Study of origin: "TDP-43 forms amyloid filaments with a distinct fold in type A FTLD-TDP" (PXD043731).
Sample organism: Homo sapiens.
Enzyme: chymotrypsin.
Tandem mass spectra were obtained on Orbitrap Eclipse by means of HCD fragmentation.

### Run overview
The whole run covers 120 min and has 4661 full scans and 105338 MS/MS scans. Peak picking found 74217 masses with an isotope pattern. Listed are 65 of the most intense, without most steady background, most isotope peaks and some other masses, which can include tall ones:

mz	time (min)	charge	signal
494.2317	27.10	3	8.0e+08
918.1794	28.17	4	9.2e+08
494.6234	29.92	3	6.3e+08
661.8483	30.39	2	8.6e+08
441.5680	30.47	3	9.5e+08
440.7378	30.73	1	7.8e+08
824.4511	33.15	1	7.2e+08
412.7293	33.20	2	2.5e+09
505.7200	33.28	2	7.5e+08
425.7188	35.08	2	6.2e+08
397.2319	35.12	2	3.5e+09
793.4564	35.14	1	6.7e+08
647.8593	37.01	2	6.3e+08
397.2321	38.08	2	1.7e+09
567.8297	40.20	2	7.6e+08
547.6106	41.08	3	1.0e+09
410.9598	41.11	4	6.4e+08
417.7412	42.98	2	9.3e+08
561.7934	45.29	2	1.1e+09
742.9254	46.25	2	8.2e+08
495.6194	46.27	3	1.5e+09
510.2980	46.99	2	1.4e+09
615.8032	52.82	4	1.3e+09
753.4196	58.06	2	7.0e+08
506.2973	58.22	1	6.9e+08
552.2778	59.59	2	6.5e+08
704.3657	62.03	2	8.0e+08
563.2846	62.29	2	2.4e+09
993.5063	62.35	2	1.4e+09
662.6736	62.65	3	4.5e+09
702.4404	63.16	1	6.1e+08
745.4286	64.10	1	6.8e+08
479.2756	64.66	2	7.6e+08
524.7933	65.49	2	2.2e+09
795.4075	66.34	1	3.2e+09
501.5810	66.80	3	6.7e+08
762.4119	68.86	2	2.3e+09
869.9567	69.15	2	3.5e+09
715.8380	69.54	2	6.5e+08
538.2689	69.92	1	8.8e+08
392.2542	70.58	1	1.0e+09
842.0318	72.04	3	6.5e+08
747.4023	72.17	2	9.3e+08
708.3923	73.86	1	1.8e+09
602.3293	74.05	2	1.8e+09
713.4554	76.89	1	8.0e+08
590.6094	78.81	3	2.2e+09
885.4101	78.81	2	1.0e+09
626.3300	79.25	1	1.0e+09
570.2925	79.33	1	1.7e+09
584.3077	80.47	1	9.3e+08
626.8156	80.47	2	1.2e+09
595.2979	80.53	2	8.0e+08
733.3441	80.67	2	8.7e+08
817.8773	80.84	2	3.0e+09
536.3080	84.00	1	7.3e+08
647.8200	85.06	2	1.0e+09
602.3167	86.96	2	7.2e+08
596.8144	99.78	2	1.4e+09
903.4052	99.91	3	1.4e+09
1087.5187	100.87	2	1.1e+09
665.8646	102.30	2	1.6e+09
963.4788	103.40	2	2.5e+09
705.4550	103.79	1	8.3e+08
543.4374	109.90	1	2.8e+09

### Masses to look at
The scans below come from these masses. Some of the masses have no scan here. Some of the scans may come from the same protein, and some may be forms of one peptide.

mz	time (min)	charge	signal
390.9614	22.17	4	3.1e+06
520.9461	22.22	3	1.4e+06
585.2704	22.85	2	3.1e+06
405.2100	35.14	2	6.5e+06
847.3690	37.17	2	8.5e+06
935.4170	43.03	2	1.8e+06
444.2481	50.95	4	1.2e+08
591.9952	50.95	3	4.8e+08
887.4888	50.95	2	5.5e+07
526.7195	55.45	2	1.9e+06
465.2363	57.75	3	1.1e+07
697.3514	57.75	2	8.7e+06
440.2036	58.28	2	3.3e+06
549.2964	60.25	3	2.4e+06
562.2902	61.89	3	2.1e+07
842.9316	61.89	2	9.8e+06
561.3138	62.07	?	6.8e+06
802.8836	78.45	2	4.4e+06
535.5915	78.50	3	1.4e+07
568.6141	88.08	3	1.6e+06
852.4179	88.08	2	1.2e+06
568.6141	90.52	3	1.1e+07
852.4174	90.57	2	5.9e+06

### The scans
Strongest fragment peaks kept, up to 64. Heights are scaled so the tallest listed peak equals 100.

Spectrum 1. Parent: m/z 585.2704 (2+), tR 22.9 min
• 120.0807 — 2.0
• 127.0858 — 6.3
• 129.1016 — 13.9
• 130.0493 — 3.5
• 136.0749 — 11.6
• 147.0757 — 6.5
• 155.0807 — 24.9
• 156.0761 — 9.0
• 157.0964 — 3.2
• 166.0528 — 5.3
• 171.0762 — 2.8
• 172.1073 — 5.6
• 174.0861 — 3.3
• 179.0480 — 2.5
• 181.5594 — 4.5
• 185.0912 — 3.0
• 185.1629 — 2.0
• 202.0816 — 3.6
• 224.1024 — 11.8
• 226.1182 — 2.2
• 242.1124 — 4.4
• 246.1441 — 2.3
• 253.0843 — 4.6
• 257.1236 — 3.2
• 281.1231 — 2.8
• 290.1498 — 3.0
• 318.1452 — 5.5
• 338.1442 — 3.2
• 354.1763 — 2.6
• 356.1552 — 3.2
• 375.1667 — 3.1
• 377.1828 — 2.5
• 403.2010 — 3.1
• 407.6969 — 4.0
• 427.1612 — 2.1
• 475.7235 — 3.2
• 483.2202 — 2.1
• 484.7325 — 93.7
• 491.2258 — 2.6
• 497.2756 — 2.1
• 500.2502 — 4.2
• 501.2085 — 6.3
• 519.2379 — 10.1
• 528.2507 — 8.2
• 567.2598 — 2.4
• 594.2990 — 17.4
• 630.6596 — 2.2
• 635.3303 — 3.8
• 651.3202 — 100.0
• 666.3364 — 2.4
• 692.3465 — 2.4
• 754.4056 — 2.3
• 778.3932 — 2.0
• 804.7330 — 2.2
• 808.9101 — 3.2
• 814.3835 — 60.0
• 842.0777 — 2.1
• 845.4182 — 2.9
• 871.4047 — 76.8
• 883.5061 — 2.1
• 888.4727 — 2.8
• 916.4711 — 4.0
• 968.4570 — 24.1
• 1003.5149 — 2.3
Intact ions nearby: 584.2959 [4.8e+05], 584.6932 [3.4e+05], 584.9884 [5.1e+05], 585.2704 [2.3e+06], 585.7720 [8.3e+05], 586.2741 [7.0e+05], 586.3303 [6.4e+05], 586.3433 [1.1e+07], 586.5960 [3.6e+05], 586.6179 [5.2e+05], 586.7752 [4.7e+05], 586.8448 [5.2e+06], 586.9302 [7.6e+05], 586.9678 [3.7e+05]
Marked peaks:
y7	651.3202
y10++	484.7325
y9	871.4047
y8	814.3835
internal PG	155.0807
y10	968.4570
y6	594.2990
internal GSP-H2O	224.1024
imm(Y)	136.0749
y11-H2O++	519.2379
y11++	528.2507
b6-H2O	501.2085
internal PG-CO	127.0858
internal PGY	318.1452
internal GSP	242.1124
y8++	407.6969
b3	202.0816
a3	174.0861
b5-H2O	338.1442
b5	356.1552
internal SP-CO	157.0964
internal PGYG	375.1667
internal SP	185.0912
b4-H2O	281.1231
Proposed peptide: GGSPGYGGGR(me2)GGY
Probability: 80%
Runners-up: something else (20%)
Protein: Heterogeneous nuclear ribonucleoproteins A2/B1 (HNRNPA2B1, P22626), if the peptide is right

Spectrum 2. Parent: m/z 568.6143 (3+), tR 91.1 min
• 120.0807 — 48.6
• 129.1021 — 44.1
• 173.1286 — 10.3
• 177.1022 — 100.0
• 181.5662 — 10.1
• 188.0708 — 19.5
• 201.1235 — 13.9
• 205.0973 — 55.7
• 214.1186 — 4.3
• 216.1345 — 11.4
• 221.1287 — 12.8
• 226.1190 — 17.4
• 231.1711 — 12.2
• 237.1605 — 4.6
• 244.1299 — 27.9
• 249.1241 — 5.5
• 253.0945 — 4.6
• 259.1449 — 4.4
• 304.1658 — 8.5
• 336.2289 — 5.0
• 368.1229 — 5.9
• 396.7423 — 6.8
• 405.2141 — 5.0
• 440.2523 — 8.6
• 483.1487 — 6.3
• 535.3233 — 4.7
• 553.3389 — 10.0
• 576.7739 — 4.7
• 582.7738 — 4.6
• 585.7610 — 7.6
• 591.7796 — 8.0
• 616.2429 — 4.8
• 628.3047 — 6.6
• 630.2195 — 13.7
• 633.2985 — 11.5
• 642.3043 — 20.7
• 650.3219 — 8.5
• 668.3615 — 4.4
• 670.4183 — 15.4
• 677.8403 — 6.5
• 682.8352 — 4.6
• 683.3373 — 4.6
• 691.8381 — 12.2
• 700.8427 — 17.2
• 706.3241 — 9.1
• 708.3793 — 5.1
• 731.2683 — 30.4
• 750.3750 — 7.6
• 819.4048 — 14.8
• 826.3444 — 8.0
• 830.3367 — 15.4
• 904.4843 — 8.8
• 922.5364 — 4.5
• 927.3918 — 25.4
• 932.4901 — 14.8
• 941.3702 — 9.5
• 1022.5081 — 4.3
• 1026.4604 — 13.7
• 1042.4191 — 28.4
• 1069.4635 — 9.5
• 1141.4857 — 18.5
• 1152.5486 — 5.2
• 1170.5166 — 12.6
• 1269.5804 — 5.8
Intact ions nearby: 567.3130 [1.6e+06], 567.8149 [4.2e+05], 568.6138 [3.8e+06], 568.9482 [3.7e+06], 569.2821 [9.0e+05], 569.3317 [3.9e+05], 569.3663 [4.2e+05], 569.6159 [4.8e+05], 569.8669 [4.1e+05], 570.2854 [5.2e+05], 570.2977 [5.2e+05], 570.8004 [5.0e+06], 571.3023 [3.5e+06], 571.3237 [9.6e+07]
Marked peaks:
a2	177.1022
b2	205.0973
imm(F)	120.0807
y12++	700.8427
y6	670.4183
y2	231.1711
y12-H2O++	691.8381
internal PVDKI	553.3389
y8-H2O	904.4843
internal PVDK	440.2523
b3	304.1658
y11++	650.3219
y13++	750.3750
internal DDHD	483.1487
internal DDH	368.1229
y10	1152.5486
b4	405.2141
y10++	576.7739
Proposed peptide: GFVTFDDHDPVDKIV
Probability: 90%
Runners-up: -
Protein: Heterogeneous nuclear ribonucleoproteins A2/B1 (HNRNPA2B1, P22626)

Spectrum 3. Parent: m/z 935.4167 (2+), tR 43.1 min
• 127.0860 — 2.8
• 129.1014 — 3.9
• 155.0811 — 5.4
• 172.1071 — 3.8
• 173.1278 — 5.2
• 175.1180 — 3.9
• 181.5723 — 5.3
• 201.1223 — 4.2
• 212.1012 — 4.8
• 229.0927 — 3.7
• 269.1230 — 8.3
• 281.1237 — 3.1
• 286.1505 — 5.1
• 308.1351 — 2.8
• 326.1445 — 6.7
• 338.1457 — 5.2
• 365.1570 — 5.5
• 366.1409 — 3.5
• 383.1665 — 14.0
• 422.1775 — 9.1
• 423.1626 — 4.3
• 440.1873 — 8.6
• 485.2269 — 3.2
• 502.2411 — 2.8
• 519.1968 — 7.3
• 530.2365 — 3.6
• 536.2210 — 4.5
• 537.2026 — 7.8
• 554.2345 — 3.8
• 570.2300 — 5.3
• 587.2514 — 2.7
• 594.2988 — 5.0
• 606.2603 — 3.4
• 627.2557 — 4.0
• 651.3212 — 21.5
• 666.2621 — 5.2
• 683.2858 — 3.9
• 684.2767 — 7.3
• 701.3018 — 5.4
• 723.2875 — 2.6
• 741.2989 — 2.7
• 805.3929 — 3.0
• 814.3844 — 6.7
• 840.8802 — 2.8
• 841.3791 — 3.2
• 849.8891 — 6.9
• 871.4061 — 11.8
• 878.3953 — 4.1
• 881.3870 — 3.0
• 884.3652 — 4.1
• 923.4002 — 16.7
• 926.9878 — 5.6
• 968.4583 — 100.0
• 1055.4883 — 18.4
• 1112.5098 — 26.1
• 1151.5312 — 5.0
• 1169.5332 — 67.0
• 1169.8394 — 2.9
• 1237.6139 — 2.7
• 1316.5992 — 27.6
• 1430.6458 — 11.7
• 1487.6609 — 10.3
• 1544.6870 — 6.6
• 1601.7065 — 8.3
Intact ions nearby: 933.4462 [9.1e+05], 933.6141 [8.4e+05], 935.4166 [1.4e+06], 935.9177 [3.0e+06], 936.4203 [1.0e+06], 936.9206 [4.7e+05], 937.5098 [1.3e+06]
Marked peaks:
y10	968.4583
y13	1169.5332
y14	1316.5992
y12	1112.5098
y7	651.3212
y11	1055.4883
b6	383.1665
y9	871.4061
y15	1430.6458
y16	1487.6609
b7-H2O	422.1775
b7	440.1873
y18	1601.7065
b4	269.1230
b8-NH3	537.2026
b9-NH3	684.2767
y19++	849.8891
y8	814.3844
b5	326.1445
y17	1544.6870
b6-H2O	365.1570
b9	701.3018
internal GP	155.0811
y13-H2O	1151.5312
y6	594.2988
internal GGP	212.1012
b8-H2O	536.2210
b12-H2O	884.3652
y20++	878.3953
b9-H2O	683.2858
b8	554.2345
internal GGN	229.0927
internal PGGGNF	530.2365
y19-NH3++	841.3791
b5-H2O	308.1351
internal GP-CO	127.0860
y19-H2O++	840.8802
b10-NH3	741.2989
Proposed peptide: GGGPGGGNFGGSPGYGGGR(me2)GGY
Probability: 80%
Runners-up: something else (20%)
Protein: Heterogeneous nuclear ribonucleoproteins A2/B1 (HNRNPA2B1, P22626), if the peptide is right

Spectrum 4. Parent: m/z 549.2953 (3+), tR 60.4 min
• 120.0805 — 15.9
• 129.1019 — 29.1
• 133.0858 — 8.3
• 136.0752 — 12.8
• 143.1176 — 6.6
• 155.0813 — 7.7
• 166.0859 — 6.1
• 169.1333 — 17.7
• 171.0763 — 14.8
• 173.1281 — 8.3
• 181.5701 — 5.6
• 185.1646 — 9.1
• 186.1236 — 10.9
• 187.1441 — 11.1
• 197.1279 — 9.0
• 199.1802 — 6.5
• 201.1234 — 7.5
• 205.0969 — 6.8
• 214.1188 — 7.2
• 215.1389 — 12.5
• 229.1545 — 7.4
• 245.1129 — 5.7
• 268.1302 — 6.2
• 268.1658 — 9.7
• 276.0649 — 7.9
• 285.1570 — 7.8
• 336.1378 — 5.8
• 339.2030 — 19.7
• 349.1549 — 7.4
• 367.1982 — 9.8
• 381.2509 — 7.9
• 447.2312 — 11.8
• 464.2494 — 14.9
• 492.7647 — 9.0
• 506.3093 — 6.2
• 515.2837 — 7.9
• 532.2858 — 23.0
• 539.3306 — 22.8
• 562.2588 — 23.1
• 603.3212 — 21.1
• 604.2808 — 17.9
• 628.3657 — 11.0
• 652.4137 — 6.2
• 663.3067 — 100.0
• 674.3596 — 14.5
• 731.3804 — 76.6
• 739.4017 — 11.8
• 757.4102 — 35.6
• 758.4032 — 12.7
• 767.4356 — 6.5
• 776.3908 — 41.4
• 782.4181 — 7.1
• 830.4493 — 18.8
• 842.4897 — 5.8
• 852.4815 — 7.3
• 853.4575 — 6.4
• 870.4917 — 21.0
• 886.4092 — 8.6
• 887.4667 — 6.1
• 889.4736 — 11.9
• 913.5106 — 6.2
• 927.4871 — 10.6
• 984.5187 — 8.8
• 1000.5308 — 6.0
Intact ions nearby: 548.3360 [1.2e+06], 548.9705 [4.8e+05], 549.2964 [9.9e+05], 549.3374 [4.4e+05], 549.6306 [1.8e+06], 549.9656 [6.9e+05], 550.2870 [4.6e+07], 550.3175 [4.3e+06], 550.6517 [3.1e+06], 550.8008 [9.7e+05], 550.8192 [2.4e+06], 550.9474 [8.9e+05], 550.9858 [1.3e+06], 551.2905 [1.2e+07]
Marked peaks:
y6	663.3067
y7	776.3908
b7	757.4102
y5	562.2588
b8	870.4917
y8	889.4736
y4	447.2312
b7-H2O	739.4017
b6	628.3657
b2	186.1236
b5	515.2837
b8-H2O	852.4815
Proposed peptide: GKIDTIEIITDRQSG
Probability: 99%
Runners-up: -
Protein: Heterogeneous nuclear ribonucleoproteins A2/B1 (HNRNPA2B1, P22626)

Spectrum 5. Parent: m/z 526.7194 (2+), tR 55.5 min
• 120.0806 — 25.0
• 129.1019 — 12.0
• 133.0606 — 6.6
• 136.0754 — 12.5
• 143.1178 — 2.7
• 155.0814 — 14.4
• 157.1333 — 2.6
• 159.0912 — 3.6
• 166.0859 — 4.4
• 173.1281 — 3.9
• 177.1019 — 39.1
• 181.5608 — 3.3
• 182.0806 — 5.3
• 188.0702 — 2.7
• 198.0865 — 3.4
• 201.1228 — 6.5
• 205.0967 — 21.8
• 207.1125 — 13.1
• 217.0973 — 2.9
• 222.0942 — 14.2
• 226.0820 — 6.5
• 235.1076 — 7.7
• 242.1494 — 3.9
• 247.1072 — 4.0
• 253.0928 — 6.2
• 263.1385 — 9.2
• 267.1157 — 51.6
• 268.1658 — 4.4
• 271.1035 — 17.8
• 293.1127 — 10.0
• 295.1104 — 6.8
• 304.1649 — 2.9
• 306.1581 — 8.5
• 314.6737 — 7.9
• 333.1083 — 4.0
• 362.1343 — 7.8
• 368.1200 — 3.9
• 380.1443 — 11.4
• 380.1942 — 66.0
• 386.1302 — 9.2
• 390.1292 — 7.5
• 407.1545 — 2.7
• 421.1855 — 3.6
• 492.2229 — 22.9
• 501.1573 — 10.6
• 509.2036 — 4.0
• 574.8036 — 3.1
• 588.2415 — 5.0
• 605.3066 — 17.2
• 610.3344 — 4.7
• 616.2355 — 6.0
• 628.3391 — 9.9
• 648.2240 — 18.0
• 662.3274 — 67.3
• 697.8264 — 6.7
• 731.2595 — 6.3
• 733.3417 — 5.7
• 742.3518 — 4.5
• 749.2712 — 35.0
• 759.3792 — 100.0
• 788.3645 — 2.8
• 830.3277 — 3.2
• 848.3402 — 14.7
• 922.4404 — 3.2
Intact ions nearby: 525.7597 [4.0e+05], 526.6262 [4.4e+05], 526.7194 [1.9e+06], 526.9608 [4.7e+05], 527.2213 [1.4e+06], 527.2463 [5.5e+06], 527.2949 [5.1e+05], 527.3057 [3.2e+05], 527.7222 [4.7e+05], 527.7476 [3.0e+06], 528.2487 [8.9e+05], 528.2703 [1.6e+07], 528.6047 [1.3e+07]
Relative to scan 2, this peptide measures about 651.40 Da lighter. Shared peaks include that scan's b2 and b3. Shifted by that mass: that scan's y10 to 501.1573 (y4 here).
Marked peaks:
a2	177.1019
y6	749.2712
imm(F)	120.0806
b2	205.0967
y5	648.2240
y2	271.1035
y7	848.3402
y4	501.1573
y3	386.1302
y6-H2O	731.2595
y2-H2O	253.0928
y3-H2O	368.1200
y7-H2O	830.3277
b3	304.1649
Proposed peptide: GFVTFDDHD
Probability: 99%
Runners-up: -
Protein: Heterogeneous nuclear ribonucleoproteins A2/B1 (HNRNPA2B1, P22626)

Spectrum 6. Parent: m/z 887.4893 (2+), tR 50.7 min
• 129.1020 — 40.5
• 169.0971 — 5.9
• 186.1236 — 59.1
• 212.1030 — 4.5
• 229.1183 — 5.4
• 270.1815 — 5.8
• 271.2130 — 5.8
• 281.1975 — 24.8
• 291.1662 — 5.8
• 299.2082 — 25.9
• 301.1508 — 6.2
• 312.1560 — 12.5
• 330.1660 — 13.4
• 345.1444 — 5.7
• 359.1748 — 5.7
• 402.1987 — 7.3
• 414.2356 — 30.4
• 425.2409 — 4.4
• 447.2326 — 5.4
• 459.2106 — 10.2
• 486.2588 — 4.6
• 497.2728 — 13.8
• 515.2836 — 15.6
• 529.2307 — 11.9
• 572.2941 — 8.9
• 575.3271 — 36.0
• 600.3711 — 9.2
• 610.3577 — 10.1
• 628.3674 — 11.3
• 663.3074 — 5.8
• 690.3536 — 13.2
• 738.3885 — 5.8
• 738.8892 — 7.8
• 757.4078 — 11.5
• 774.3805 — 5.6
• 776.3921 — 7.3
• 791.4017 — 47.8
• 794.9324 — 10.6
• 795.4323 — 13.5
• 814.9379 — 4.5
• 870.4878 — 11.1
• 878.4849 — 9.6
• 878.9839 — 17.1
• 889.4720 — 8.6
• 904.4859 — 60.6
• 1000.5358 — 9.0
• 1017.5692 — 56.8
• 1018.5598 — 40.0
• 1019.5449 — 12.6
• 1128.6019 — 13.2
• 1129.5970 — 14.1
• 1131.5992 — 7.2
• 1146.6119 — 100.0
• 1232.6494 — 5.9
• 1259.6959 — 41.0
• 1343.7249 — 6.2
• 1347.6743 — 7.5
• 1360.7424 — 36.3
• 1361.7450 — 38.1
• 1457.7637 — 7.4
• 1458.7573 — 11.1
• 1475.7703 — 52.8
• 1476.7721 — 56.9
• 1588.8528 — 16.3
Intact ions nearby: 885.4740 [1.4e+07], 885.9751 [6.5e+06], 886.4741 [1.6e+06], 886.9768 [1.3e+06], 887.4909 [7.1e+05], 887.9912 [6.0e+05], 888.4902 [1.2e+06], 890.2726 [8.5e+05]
Compared with scan 4, this peptide measures about 128.10 Da heavier. Recurring here: that scan's b2, b5, b6, b7 and b8. Shifted by that mass: scan 4's y4 to 575.3271 (y5 here), y5 to 690.3536 (y6 here), y6 to 791.4017 (y7 here), y7 to 904.4859 (y8 here), y8 to 1017.5692 (y9 here).
Marked peaks:
y10	1146.6119
y8	904.4859
b2	186.1236
y13 13C	1476.7721
y9	1017.5692
y13	1475.7703
y7	791.4017
y11	1259.6959
y1-H2O	129.1020
y12 13C	1361.7450
y12	1360.7424
y5	575.3271
b4	414.2356
b3	299.2082
b3-H2O	281.1975
precursor-NH3++	878.9839
y14	1588.8528
b5	515.2836
y10-H2O 13C	1129.5970
b5-H2O	497.2728
y14++ 13C	795.4323
internal IDT	330.1660
y6	690.3536
y10-H2O	1128.6019
internal IDT-H2O	312.1560
b7	757.4078
b6	628.3674
b8	870.4878
y13-NH3	1458.7573
y14++	794.9324
internal DTIE	459.2106
b6-H2O	610.3577
precursor-H2O++	878.4849
a6	600.3711
y9-NH3	1000.5358
y13++ 13C	738.8892
y13-H2O	1457.7637
y4-NH3	402.1987
y12-NH3	1343.7249
b2-NH3	169.0971
y3	291.1662
y13++	738.3885
a3	271.2130
y7-NH3	774.3805
internal ID	229.1183
Proposed peptide: GKIDTIEIITDRQSGK
Probability: 99%
Runners-up: -
Protein: Heterogeneous nuclear ribonucleoproteins A2/B1 (HNRNPA2B1, P22626)

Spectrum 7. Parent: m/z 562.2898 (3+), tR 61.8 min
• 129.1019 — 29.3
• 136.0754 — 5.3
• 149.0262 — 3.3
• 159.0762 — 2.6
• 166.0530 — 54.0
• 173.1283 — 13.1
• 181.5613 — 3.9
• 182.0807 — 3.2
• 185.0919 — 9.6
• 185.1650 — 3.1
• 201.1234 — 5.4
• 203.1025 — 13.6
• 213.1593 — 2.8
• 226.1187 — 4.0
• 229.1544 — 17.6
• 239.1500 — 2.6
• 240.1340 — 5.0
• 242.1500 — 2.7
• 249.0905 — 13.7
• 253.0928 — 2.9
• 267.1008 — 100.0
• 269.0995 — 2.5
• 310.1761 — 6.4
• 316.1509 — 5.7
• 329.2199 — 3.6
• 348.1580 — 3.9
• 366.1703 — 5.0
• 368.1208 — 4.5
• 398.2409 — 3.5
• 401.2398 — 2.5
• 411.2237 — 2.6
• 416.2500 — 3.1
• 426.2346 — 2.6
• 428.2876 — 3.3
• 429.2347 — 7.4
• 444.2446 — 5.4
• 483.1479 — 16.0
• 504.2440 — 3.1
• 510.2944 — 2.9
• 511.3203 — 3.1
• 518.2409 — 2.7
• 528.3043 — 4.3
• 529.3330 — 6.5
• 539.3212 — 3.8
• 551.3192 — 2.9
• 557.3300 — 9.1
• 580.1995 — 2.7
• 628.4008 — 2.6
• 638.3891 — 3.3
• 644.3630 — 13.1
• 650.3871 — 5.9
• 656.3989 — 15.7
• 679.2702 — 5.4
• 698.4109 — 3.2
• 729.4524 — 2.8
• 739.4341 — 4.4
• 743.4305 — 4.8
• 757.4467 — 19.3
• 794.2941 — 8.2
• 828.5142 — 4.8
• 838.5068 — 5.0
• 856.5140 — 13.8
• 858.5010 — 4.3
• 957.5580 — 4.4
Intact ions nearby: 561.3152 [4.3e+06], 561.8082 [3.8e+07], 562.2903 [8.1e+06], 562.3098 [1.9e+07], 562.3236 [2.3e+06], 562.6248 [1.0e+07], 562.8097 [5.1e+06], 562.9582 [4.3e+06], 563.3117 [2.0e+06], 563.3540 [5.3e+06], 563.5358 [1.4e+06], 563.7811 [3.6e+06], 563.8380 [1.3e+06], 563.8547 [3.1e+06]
Marked peaks:
b4	483.1479
b7	794.2941
y2	310.1761
y5	650.3871
b6	679.2702
imm(Y)	136.0754
b3	368.1208
y1	182.0807
y4	551.3192
b5	580.1995
b9++	518.2409
Proposed peptide: DDHDPVDKIVLQKY
Probability: 90%
Runners-up: -
Protein: Heterogeneous nuclear ribonucleoproteins A2/B1 (HNRNPA2B1, P22626)

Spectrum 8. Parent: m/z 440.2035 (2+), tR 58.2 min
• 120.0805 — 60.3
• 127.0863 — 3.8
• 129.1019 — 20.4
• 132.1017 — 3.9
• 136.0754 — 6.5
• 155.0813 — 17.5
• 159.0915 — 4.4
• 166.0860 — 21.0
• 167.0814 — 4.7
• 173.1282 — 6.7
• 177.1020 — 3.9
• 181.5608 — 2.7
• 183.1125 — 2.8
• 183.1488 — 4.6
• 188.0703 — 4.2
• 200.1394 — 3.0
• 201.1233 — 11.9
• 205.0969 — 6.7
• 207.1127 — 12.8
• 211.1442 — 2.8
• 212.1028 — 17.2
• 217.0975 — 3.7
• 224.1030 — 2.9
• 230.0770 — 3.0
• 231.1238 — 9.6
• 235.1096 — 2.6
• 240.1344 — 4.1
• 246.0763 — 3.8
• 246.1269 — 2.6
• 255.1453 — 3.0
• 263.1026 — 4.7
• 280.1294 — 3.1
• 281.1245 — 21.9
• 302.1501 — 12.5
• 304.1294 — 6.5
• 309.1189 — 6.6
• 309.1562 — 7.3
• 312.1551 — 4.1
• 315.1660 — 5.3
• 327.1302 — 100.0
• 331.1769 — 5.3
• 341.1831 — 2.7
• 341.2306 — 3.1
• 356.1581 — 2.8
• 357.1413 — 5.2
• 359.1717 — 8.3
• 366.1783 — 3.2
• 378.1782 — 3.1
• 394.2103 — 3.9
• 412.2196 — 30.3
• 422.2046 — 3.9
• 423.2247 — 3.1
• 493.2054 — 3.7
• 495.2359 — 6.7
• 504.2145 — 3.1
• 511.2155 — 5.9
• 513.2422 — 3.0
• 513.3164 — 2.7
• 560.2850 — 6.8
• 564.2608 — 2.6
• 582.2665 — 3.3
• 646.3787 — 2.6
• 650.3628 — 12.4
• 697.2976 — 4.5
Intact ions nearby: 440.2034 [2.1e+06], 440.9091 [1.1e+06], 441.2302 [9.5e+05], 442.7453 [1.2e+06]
Marked peaks:
imm(F)	120.0805
y1	166.0860
internal GPG	212.1028
b3	302.1501
b4	359.1717
internal GPGP	309.1562
b6-H2O	495.2359
b2	205.0969
a4	331.1769
y2-NH3	263.1026
b8-NH3	697.2976
a2	177.1020
b7-H2O	582.2665
y2	280.1294
b6	513.2422
internal PGSN	356.1581
Proposed peptide: FGPGPGSNF
Probability: 99%
Runners-up: -
Protein: Heterogeneous nuclear ribonucleoproteins A2/B1 (HNRNPA2B1, P22626)

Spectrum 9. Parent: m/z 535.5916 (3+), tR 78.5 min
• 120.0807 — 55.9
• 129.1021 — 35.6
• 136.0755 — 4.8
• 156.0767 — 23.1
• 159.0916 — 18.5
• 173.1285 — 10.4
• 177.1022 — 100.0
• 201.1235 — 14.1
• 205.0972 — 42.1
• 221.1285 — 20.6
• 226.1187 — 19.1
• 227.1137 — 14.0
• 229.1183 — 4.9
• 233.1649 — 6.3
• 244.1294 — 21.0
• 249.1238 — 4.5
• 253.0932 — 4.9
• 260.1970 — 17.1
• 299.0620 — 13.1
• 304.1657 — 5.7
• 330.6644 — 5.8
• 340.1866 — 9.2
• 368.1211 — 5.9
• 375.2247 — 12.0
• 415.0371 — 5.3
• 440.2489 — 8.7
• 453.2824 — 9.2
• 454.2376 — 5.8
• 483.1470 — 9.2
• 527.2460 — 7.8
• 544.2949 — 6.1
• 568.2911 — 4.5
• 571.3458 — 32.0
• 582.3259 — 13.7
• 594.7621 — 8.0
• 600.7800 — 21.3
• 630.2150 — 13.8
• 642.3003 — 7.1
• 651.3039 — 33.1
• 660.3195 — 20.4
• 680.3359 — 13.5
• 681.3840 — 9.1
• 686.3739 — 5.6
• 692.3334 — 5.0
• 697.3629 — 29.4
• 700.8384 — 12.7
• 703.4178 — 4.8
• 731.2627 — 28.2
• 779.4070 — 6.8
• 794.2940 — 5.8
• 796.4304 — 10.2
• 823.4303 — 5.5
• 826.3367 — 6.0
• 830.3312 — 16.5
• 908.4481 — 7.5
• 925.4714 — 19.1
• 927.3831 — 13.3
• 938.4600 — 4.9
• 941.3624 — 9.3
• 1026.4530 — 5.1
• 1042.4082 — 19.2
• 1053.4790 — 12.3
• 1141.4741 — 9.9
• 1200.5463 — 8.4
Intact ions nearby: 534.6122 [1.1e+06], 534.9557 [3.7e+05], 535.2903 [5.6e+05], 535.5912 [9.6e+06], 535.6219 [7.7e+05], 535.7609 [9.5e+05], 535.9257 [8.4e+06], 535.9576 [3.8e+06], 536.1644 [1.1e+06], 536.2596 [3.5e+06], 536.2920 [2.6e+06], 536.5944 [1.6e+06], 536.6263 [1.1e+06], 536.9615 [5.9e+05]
Against scan 2, this peptide measures about 99.07 Da lighter. Recurring here: scan 2's b2 and b3. Shifted by that mass, divided by the ion's charge: that scan's y6 to 571.3458 (y5 here), y10 to 1053.4790 (y9 here), y10++ to 527.2460 (y9++ here), y11++ to 600.7800 (y10++ here), y12++ to 651.3039 (y11++ here).
Marked peaks:
a2	177.1022
imm(F)	120.0807
b2	205.0972
y11++	651.3039
y5	571.3458
y10++	600.7800
internal DK	244.1294
internal TF-CO	221.1285
y2	260.1970
internal VT	201.1235
y12++	700.8384
y9	1053.4790
y3	375.2247
internal VT-CO	173.1285
internal DDHD	483.1470
internal PVDK	440.2489
y10	1200.5463
y9++	527.2460
y11-H2O++	642.3003
internal DDH	368.1211
b3	304.1657
y6	686.3739
y7	823.4303
y8	938.4600
internal DH	253.0932
internal TF	249.1238
Proposed peptide: GFVTFDDHDPVDKI
Probability: 99%
Runners-up: -
Protein: Heterogeneous nuclear ribonucleoproteins A2/B1 (HNRNPA2B1, P22626)

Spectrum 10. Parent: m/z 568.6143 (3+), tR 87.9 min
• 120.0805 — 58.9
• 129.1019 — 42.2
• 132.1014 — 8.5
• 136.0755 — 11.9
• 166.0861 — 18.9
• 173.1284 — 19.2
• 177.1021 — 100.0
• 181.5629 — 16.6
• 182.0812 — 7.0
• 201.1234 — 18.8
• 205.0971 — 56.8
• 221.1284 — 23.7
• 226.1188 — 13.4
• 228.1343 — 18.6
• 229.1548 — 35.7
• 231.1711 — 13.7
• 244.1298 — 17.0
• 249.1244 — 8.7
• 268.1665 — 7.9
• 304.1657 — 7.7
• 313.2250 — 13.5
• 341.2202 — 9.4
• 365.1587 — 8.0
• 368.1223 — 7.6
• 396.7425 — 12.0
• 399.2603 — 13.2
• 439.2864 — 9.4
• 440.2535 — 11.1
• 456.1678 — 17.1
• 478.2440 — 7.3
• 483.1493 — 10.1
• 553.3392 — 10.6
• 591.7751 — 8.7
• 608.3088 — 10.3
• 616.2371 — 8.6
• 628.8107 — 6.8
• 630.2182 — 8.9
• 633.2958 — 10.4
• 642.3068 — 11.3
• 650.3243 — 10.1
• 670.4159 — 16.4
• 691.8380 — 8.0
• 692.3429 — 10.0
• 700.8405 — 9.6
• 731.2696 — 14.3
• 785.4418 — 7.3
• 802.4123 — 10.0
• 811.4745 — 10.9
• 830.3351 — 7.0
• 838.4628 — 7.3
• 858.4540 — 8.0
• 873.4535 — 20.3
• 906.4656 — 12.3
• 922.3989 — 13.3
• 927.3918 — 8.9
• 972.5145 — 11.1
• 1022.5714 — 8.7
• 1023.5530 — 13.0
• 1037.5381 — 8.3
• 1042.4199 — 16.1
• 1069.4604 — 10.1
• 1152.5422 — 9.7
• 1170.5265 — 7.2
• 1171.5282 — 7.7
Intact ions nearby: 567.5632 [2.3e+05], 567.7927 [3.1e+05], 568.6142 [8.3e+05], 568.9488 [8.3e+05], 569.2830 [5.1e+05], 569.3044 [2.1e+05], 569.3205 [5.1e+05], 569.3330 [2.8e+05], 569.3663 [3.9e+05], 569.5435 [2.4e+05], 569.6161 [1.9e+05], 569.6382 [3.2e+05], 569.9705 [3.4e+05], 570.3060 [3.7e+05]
The same precursor as scan 2, but 3 min earlier. Recurring here: scan 2's b2, b3, y2, y6, y10, y11++ and y12++.
Marked peaks:
a2	177.1021
imm(F)	120.0805
b2	205.0971
y6	670.4159
y2	231.1711
internal PVDK	440.2535
internal PVDKI	553.3392
y11++	650.3243
internal DDHD	483.1493
y12-H2O++ 13C	692.3429
y10	1152.5422
y12++	700.8405
y9	1037.5381
y12-H2O++	691.8380
b3	304.1657
internal DDH	368.1223
y7	785.4418
Proposed peptide: GFVTFDDHDPVDKIV
Probability: 99%
Runners-up: -
Protein: Heterogeneous nuclear ribonucleoproteins A2/B1 (HNRNPA2B1, P22626)

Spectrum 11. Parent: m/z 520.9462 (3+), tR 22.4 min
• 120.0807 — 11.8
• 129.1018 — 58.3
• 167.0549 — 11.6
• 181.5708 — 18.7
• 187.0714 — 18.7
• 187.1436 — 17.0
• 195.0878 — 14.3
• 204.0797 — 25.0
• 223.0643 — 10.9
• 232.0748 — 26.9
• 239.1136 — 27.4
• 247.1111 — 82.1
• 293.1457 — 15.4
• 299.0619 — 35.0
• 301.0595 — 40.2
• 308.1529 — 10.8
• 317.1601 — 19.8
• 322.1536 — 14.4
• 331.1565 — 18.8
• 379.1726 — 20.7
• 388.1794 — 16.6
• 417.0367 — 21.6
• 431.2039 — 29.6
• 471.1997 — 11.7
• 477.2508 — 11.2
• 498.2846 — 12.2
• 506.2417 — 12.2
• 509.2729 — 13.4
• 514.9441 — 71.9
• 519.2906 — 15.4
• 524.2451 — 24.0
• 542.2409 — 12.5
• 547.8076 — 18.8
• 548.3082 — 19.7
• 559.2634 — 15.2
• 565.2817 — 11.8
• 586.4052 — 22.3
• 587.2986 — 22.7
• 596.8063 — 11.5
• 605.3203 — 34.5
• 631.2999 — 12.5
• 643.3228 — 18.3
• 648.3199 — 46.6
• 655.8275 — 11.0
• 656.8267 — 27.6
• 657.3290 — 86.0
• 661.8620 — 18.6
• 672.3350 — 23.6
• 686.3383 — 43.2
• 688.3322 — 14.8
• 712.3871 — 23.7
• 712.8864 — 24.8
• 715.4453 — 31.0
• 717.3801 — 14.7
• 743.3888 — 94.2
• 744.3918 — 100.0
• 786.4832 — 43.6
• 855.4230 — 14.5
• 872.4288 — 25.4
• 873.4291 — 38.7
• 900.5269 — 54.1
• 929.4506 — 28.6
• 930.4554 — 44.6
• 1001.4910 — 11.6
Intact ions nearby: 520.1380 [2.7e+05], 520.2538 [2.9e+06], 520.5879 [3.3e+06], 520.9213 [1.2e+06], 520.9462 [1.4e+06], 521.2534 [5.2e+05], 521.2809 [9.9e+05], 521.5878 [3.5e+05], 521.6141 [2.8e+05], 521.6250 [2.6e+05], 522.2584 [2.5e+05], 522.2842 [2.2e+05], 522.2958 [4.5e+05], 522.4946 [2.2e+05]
Marked peaks:
precursor-H2O+++	514.9441
y8	900.5269
y7	786.4832
y11++	605.3203
y6	715.4453
b2	239.1136
y13++ 13C	712.8864
b5	524.2451
y13++	712.3871
y5	586.4052
b7-H2O++	379.1726
y10++ 13C	548.3082
b6++	331.1565
y10++	547.8076
y12++	661.8620
b7++	388.1794
y9++	519.2906
b6-H2O++	322.1536
y11-NH3++	596.8063
Proposed peptide: HTIN(deam)GHNAEVRKAL
Probability: 99%
Runners-up: -
Protein: Heterogeneous nuclear ribonucleoproteins A2/B1 (HNRNPA2B1, P22626)

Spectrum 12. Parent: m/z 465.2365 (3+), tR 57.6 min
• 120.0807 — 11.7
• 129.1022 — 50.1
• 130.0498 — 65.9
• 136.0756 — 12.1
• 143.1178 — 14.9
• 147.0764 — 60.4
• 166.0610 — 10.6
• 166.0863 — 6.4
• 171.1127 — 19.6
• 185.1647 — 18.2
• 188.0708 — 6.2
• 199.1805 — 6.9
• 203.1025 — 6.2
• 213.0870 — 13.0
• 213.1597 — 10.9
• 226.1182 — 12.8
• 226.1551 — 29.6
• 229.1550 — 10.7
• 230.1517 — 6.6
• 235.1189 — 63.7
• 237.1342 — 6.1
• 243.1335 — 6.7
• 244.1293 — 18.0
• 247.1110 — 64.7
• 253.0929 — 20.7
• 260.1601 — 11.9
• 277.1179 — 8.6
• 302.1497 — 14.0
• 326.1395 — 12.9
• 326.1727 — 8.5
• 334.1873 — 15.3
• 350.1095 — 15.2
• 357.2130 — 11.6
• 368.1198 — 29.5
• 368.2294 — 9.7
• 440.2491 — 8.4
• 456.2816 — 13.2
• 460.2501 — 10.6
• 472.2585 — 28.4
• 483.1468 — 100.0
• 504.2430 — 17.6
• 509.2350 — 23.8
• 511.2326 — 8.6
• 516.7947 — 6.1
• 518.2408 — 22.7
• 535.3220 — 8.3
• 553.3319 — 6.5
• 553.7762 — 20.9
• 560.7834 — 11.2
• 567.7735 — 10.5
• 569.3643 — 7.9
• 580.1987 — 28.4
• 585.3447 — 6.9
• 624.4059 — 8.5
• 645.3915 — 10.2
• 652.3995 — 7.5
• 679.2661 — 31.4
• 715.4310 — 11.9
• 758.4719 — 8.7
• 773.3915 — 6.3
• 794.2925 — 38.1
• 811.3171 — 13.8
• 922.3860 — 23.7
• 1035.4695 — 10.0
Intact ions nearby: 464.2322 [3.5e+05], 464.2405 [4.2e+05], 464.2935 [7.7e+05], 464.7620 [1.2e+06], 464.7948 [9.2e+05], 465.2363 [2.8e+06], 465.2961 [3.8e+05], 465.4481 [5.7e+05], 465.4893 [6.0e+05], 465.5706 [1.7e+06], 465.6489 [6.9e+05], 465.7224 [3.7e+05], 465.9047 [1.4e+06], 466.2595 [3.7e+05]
Against scan 7, this peptide measures about 291.16 Da lighter. Shared peaks include that scan's b3, b4, b5, b6, b7 and b9++. Moved by the same mass: scan 7's y4 to 260.1601 (y2 here).
Marked peaks:
b4	483.1468
y1-NH3	130.0498
y1	147.0764
b7	794.2925
b6	679.2661
b3	368.1198
b5	580.1987
b9-H2O++	509.2350
b8	922.3860
b9++	518.2408
internal DH	253.0929
internal IV-CO	185.1647
internal DK	244.1293
b3-H2O	350.1095
y8++	456.2816
internal DP	213.0870
y2	260.1601
y6	715.4310
internal DKI	357.2130
internal IV	213.1597
b10++	567.7735
b9	1035.4695
internal PVDK	440.2491
internal PVDKIV	652.3995
y2-NH3	243.1335
internal PVDKI	553.3319
Proposed peptide: DDHDPVDKIVLQ
Probability: 99%
Runners-up: -
Protein: Heterogeneous nuclear ribonucleoproteins A2/B1 (HNRNPA2B1, P22626)

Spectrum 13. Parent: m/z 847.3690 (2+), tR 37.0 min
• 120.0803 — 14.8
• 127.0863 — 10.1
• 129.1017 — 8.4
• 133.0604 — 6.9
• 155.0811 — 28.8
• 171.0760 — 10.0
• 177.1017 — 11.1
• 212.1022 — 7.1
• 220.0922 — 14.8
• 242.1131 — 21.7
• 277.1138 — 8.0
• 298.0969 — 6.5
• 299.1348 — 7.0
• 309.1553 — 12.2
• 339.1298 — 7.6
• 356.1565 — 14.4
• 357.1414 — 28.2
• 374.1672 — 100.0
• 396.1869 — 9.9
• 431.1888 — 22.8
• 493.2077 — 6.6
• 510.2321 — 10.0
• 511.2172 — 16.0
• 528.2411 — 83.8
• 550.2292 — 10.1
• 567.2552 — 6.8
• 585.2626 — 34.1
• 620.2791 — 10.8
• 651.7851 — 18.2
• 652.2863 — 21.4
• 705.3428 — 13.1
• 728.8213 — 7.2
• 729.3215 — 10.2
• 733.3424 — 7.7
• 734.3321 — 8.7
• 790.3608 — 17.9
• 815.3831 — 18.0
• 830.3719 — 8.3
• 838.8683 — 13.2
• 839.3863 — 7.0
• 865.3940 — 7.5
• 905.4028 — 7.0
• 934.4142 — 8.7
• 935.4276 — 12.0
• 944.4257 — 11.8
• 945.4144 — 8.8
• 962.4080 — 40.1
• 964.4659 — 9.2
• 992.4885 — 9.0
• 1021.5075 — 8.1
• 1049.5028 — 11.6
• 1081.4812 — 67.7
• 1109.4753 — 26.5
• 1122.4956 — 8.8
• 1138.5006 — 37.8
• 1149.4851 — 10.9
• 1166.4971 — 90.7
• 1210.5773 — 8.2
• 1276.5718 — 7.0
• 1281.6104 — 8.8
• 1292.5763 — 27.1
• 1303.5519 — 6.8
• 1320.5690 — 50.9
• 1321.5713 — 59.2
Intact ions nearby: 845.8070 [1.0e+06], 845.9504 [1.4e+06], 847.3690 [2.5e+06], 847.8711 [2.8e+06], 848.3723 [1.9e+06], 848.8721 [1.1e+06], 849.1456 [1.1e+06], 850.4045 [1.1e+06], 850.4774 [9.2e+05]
Marked peaks:
y4	374.1672
b13	1166.4971
y6	528.2411
a12	1081.4812
b15 13C	1321.5713
b15	1320.5690
b11	962.4080
a13	1138.5006
y7	585.2626
internal GP	155.0811
y4-NH3	357.1414
a15	1292.5763
b12	1109.4753
y5	431.1888
internal PGS	242.1131
b15-H2O++ 13C	652.2863
b15-H2O++	651.7851
y6-NH3	511.2172
imm(F)	120.0803
y2	220.0922
y4-H2O	356.1565
internal GPGP	309.1553
a2	177.1017
b6	620.2791
b17-H2O++ 13C	729.3215
internal GP-CO	127.0863
y6-H2O	510.2321
internal PGPGS	396.1869
a11	934.4142
y3	277.1138
b17-H2O++	728.8213
internal GPG	212.1022
internal GPGS	299.1348
y1	133.0604
b15-NH3	1303.5519
y7-H2O	567.2552
Proposed peptide: GFGDSRGGGGNFGPGPGSN
Probability: 99%
Runners-up: -
Protein: Heterogeneous nuclear ribonucleoproteins A2/B1 (HNRNPA2B1, P22626)

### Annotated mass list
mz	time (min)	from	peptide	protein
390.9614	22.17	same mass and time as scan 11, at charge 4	HTIN(deam)GHNAEVRKAL	HNRNPA2B1
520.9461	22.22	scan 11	HTIN(deam)GHNAEVRKAL	HNRNPA2B1
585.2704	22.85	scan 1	GGSPGYGGGR(me2)GGY (uncertain)	HNRNPA2B1, if the peptide is right
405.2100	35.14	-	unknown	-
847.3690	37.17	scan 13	GFGDSRGGGGNFGPGPGSN	HNRNPA2B1
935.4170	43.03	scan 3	GGGPGGGNFGGSPGYGGGR(me2)GGY (uncertain)	HNRNPA2B1, if the peptide is right
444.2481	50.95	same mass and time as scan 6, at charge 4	GKIDTIEIITDRQSGK	HNRNPA2B1
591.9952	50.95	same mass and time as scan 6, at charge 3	GKIDTIEIITDRQSGK	HNRNPA2B1
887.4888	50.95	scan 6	GKIDTIEIITDRQSGK	HNRNPA2B1
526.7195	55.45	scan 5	GFVTFDDHD	HNRNPA2B1
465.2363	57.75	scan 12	DDHDPVDKIVLQ	HNRNPA2B1
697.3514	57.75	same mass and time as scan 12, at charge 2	DDHDPVDKIVLQ	HNRNPA2B1
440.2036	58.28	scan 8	FGPGPGSNF	HNRNPA2B1
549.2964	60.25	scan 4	GKIDTIEIITDRQSG	HNRNPA2B1
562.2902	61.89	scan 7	DDHDPVDKIVLQKY	HNRNPA2B1
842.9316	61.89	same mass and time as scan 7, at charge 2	DDHDPVDKIVLQKY	HNRNPA2B1
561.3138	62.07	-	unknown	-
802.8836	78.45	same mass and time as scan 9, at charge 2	GFVTFDDHDPVDKI	HNRNPA2B1
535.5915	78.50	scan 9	GFVTFDDHDPVDKI	HNRNPA2B1
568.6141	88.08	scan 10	GFVTFDDHDPVDKIV	HNRNPA2B1
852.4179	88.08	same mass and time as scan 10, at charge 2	GFVTFDDHDPVDKIV	HNRNPA2B1
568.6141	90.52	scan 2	GFVTFDDHDPVDKIV	HNRNPA2B1
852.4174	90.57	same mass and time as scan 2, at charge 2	GFVTFDDHDPVDKIV	HNRNPA2B1

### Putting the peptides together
- Scans 2, 4, 5, 6, 7, 8, 9, 10, 11, 12 and 13: 10 peptides of Heterogeneous nuclear ribonucleoproteins A2/B1 (HNRNPA2B1, P22626). These scans cover residues 136-151, 156-188 and 208-227 of its 353 residues. Scans 1 and 3 may belong here too.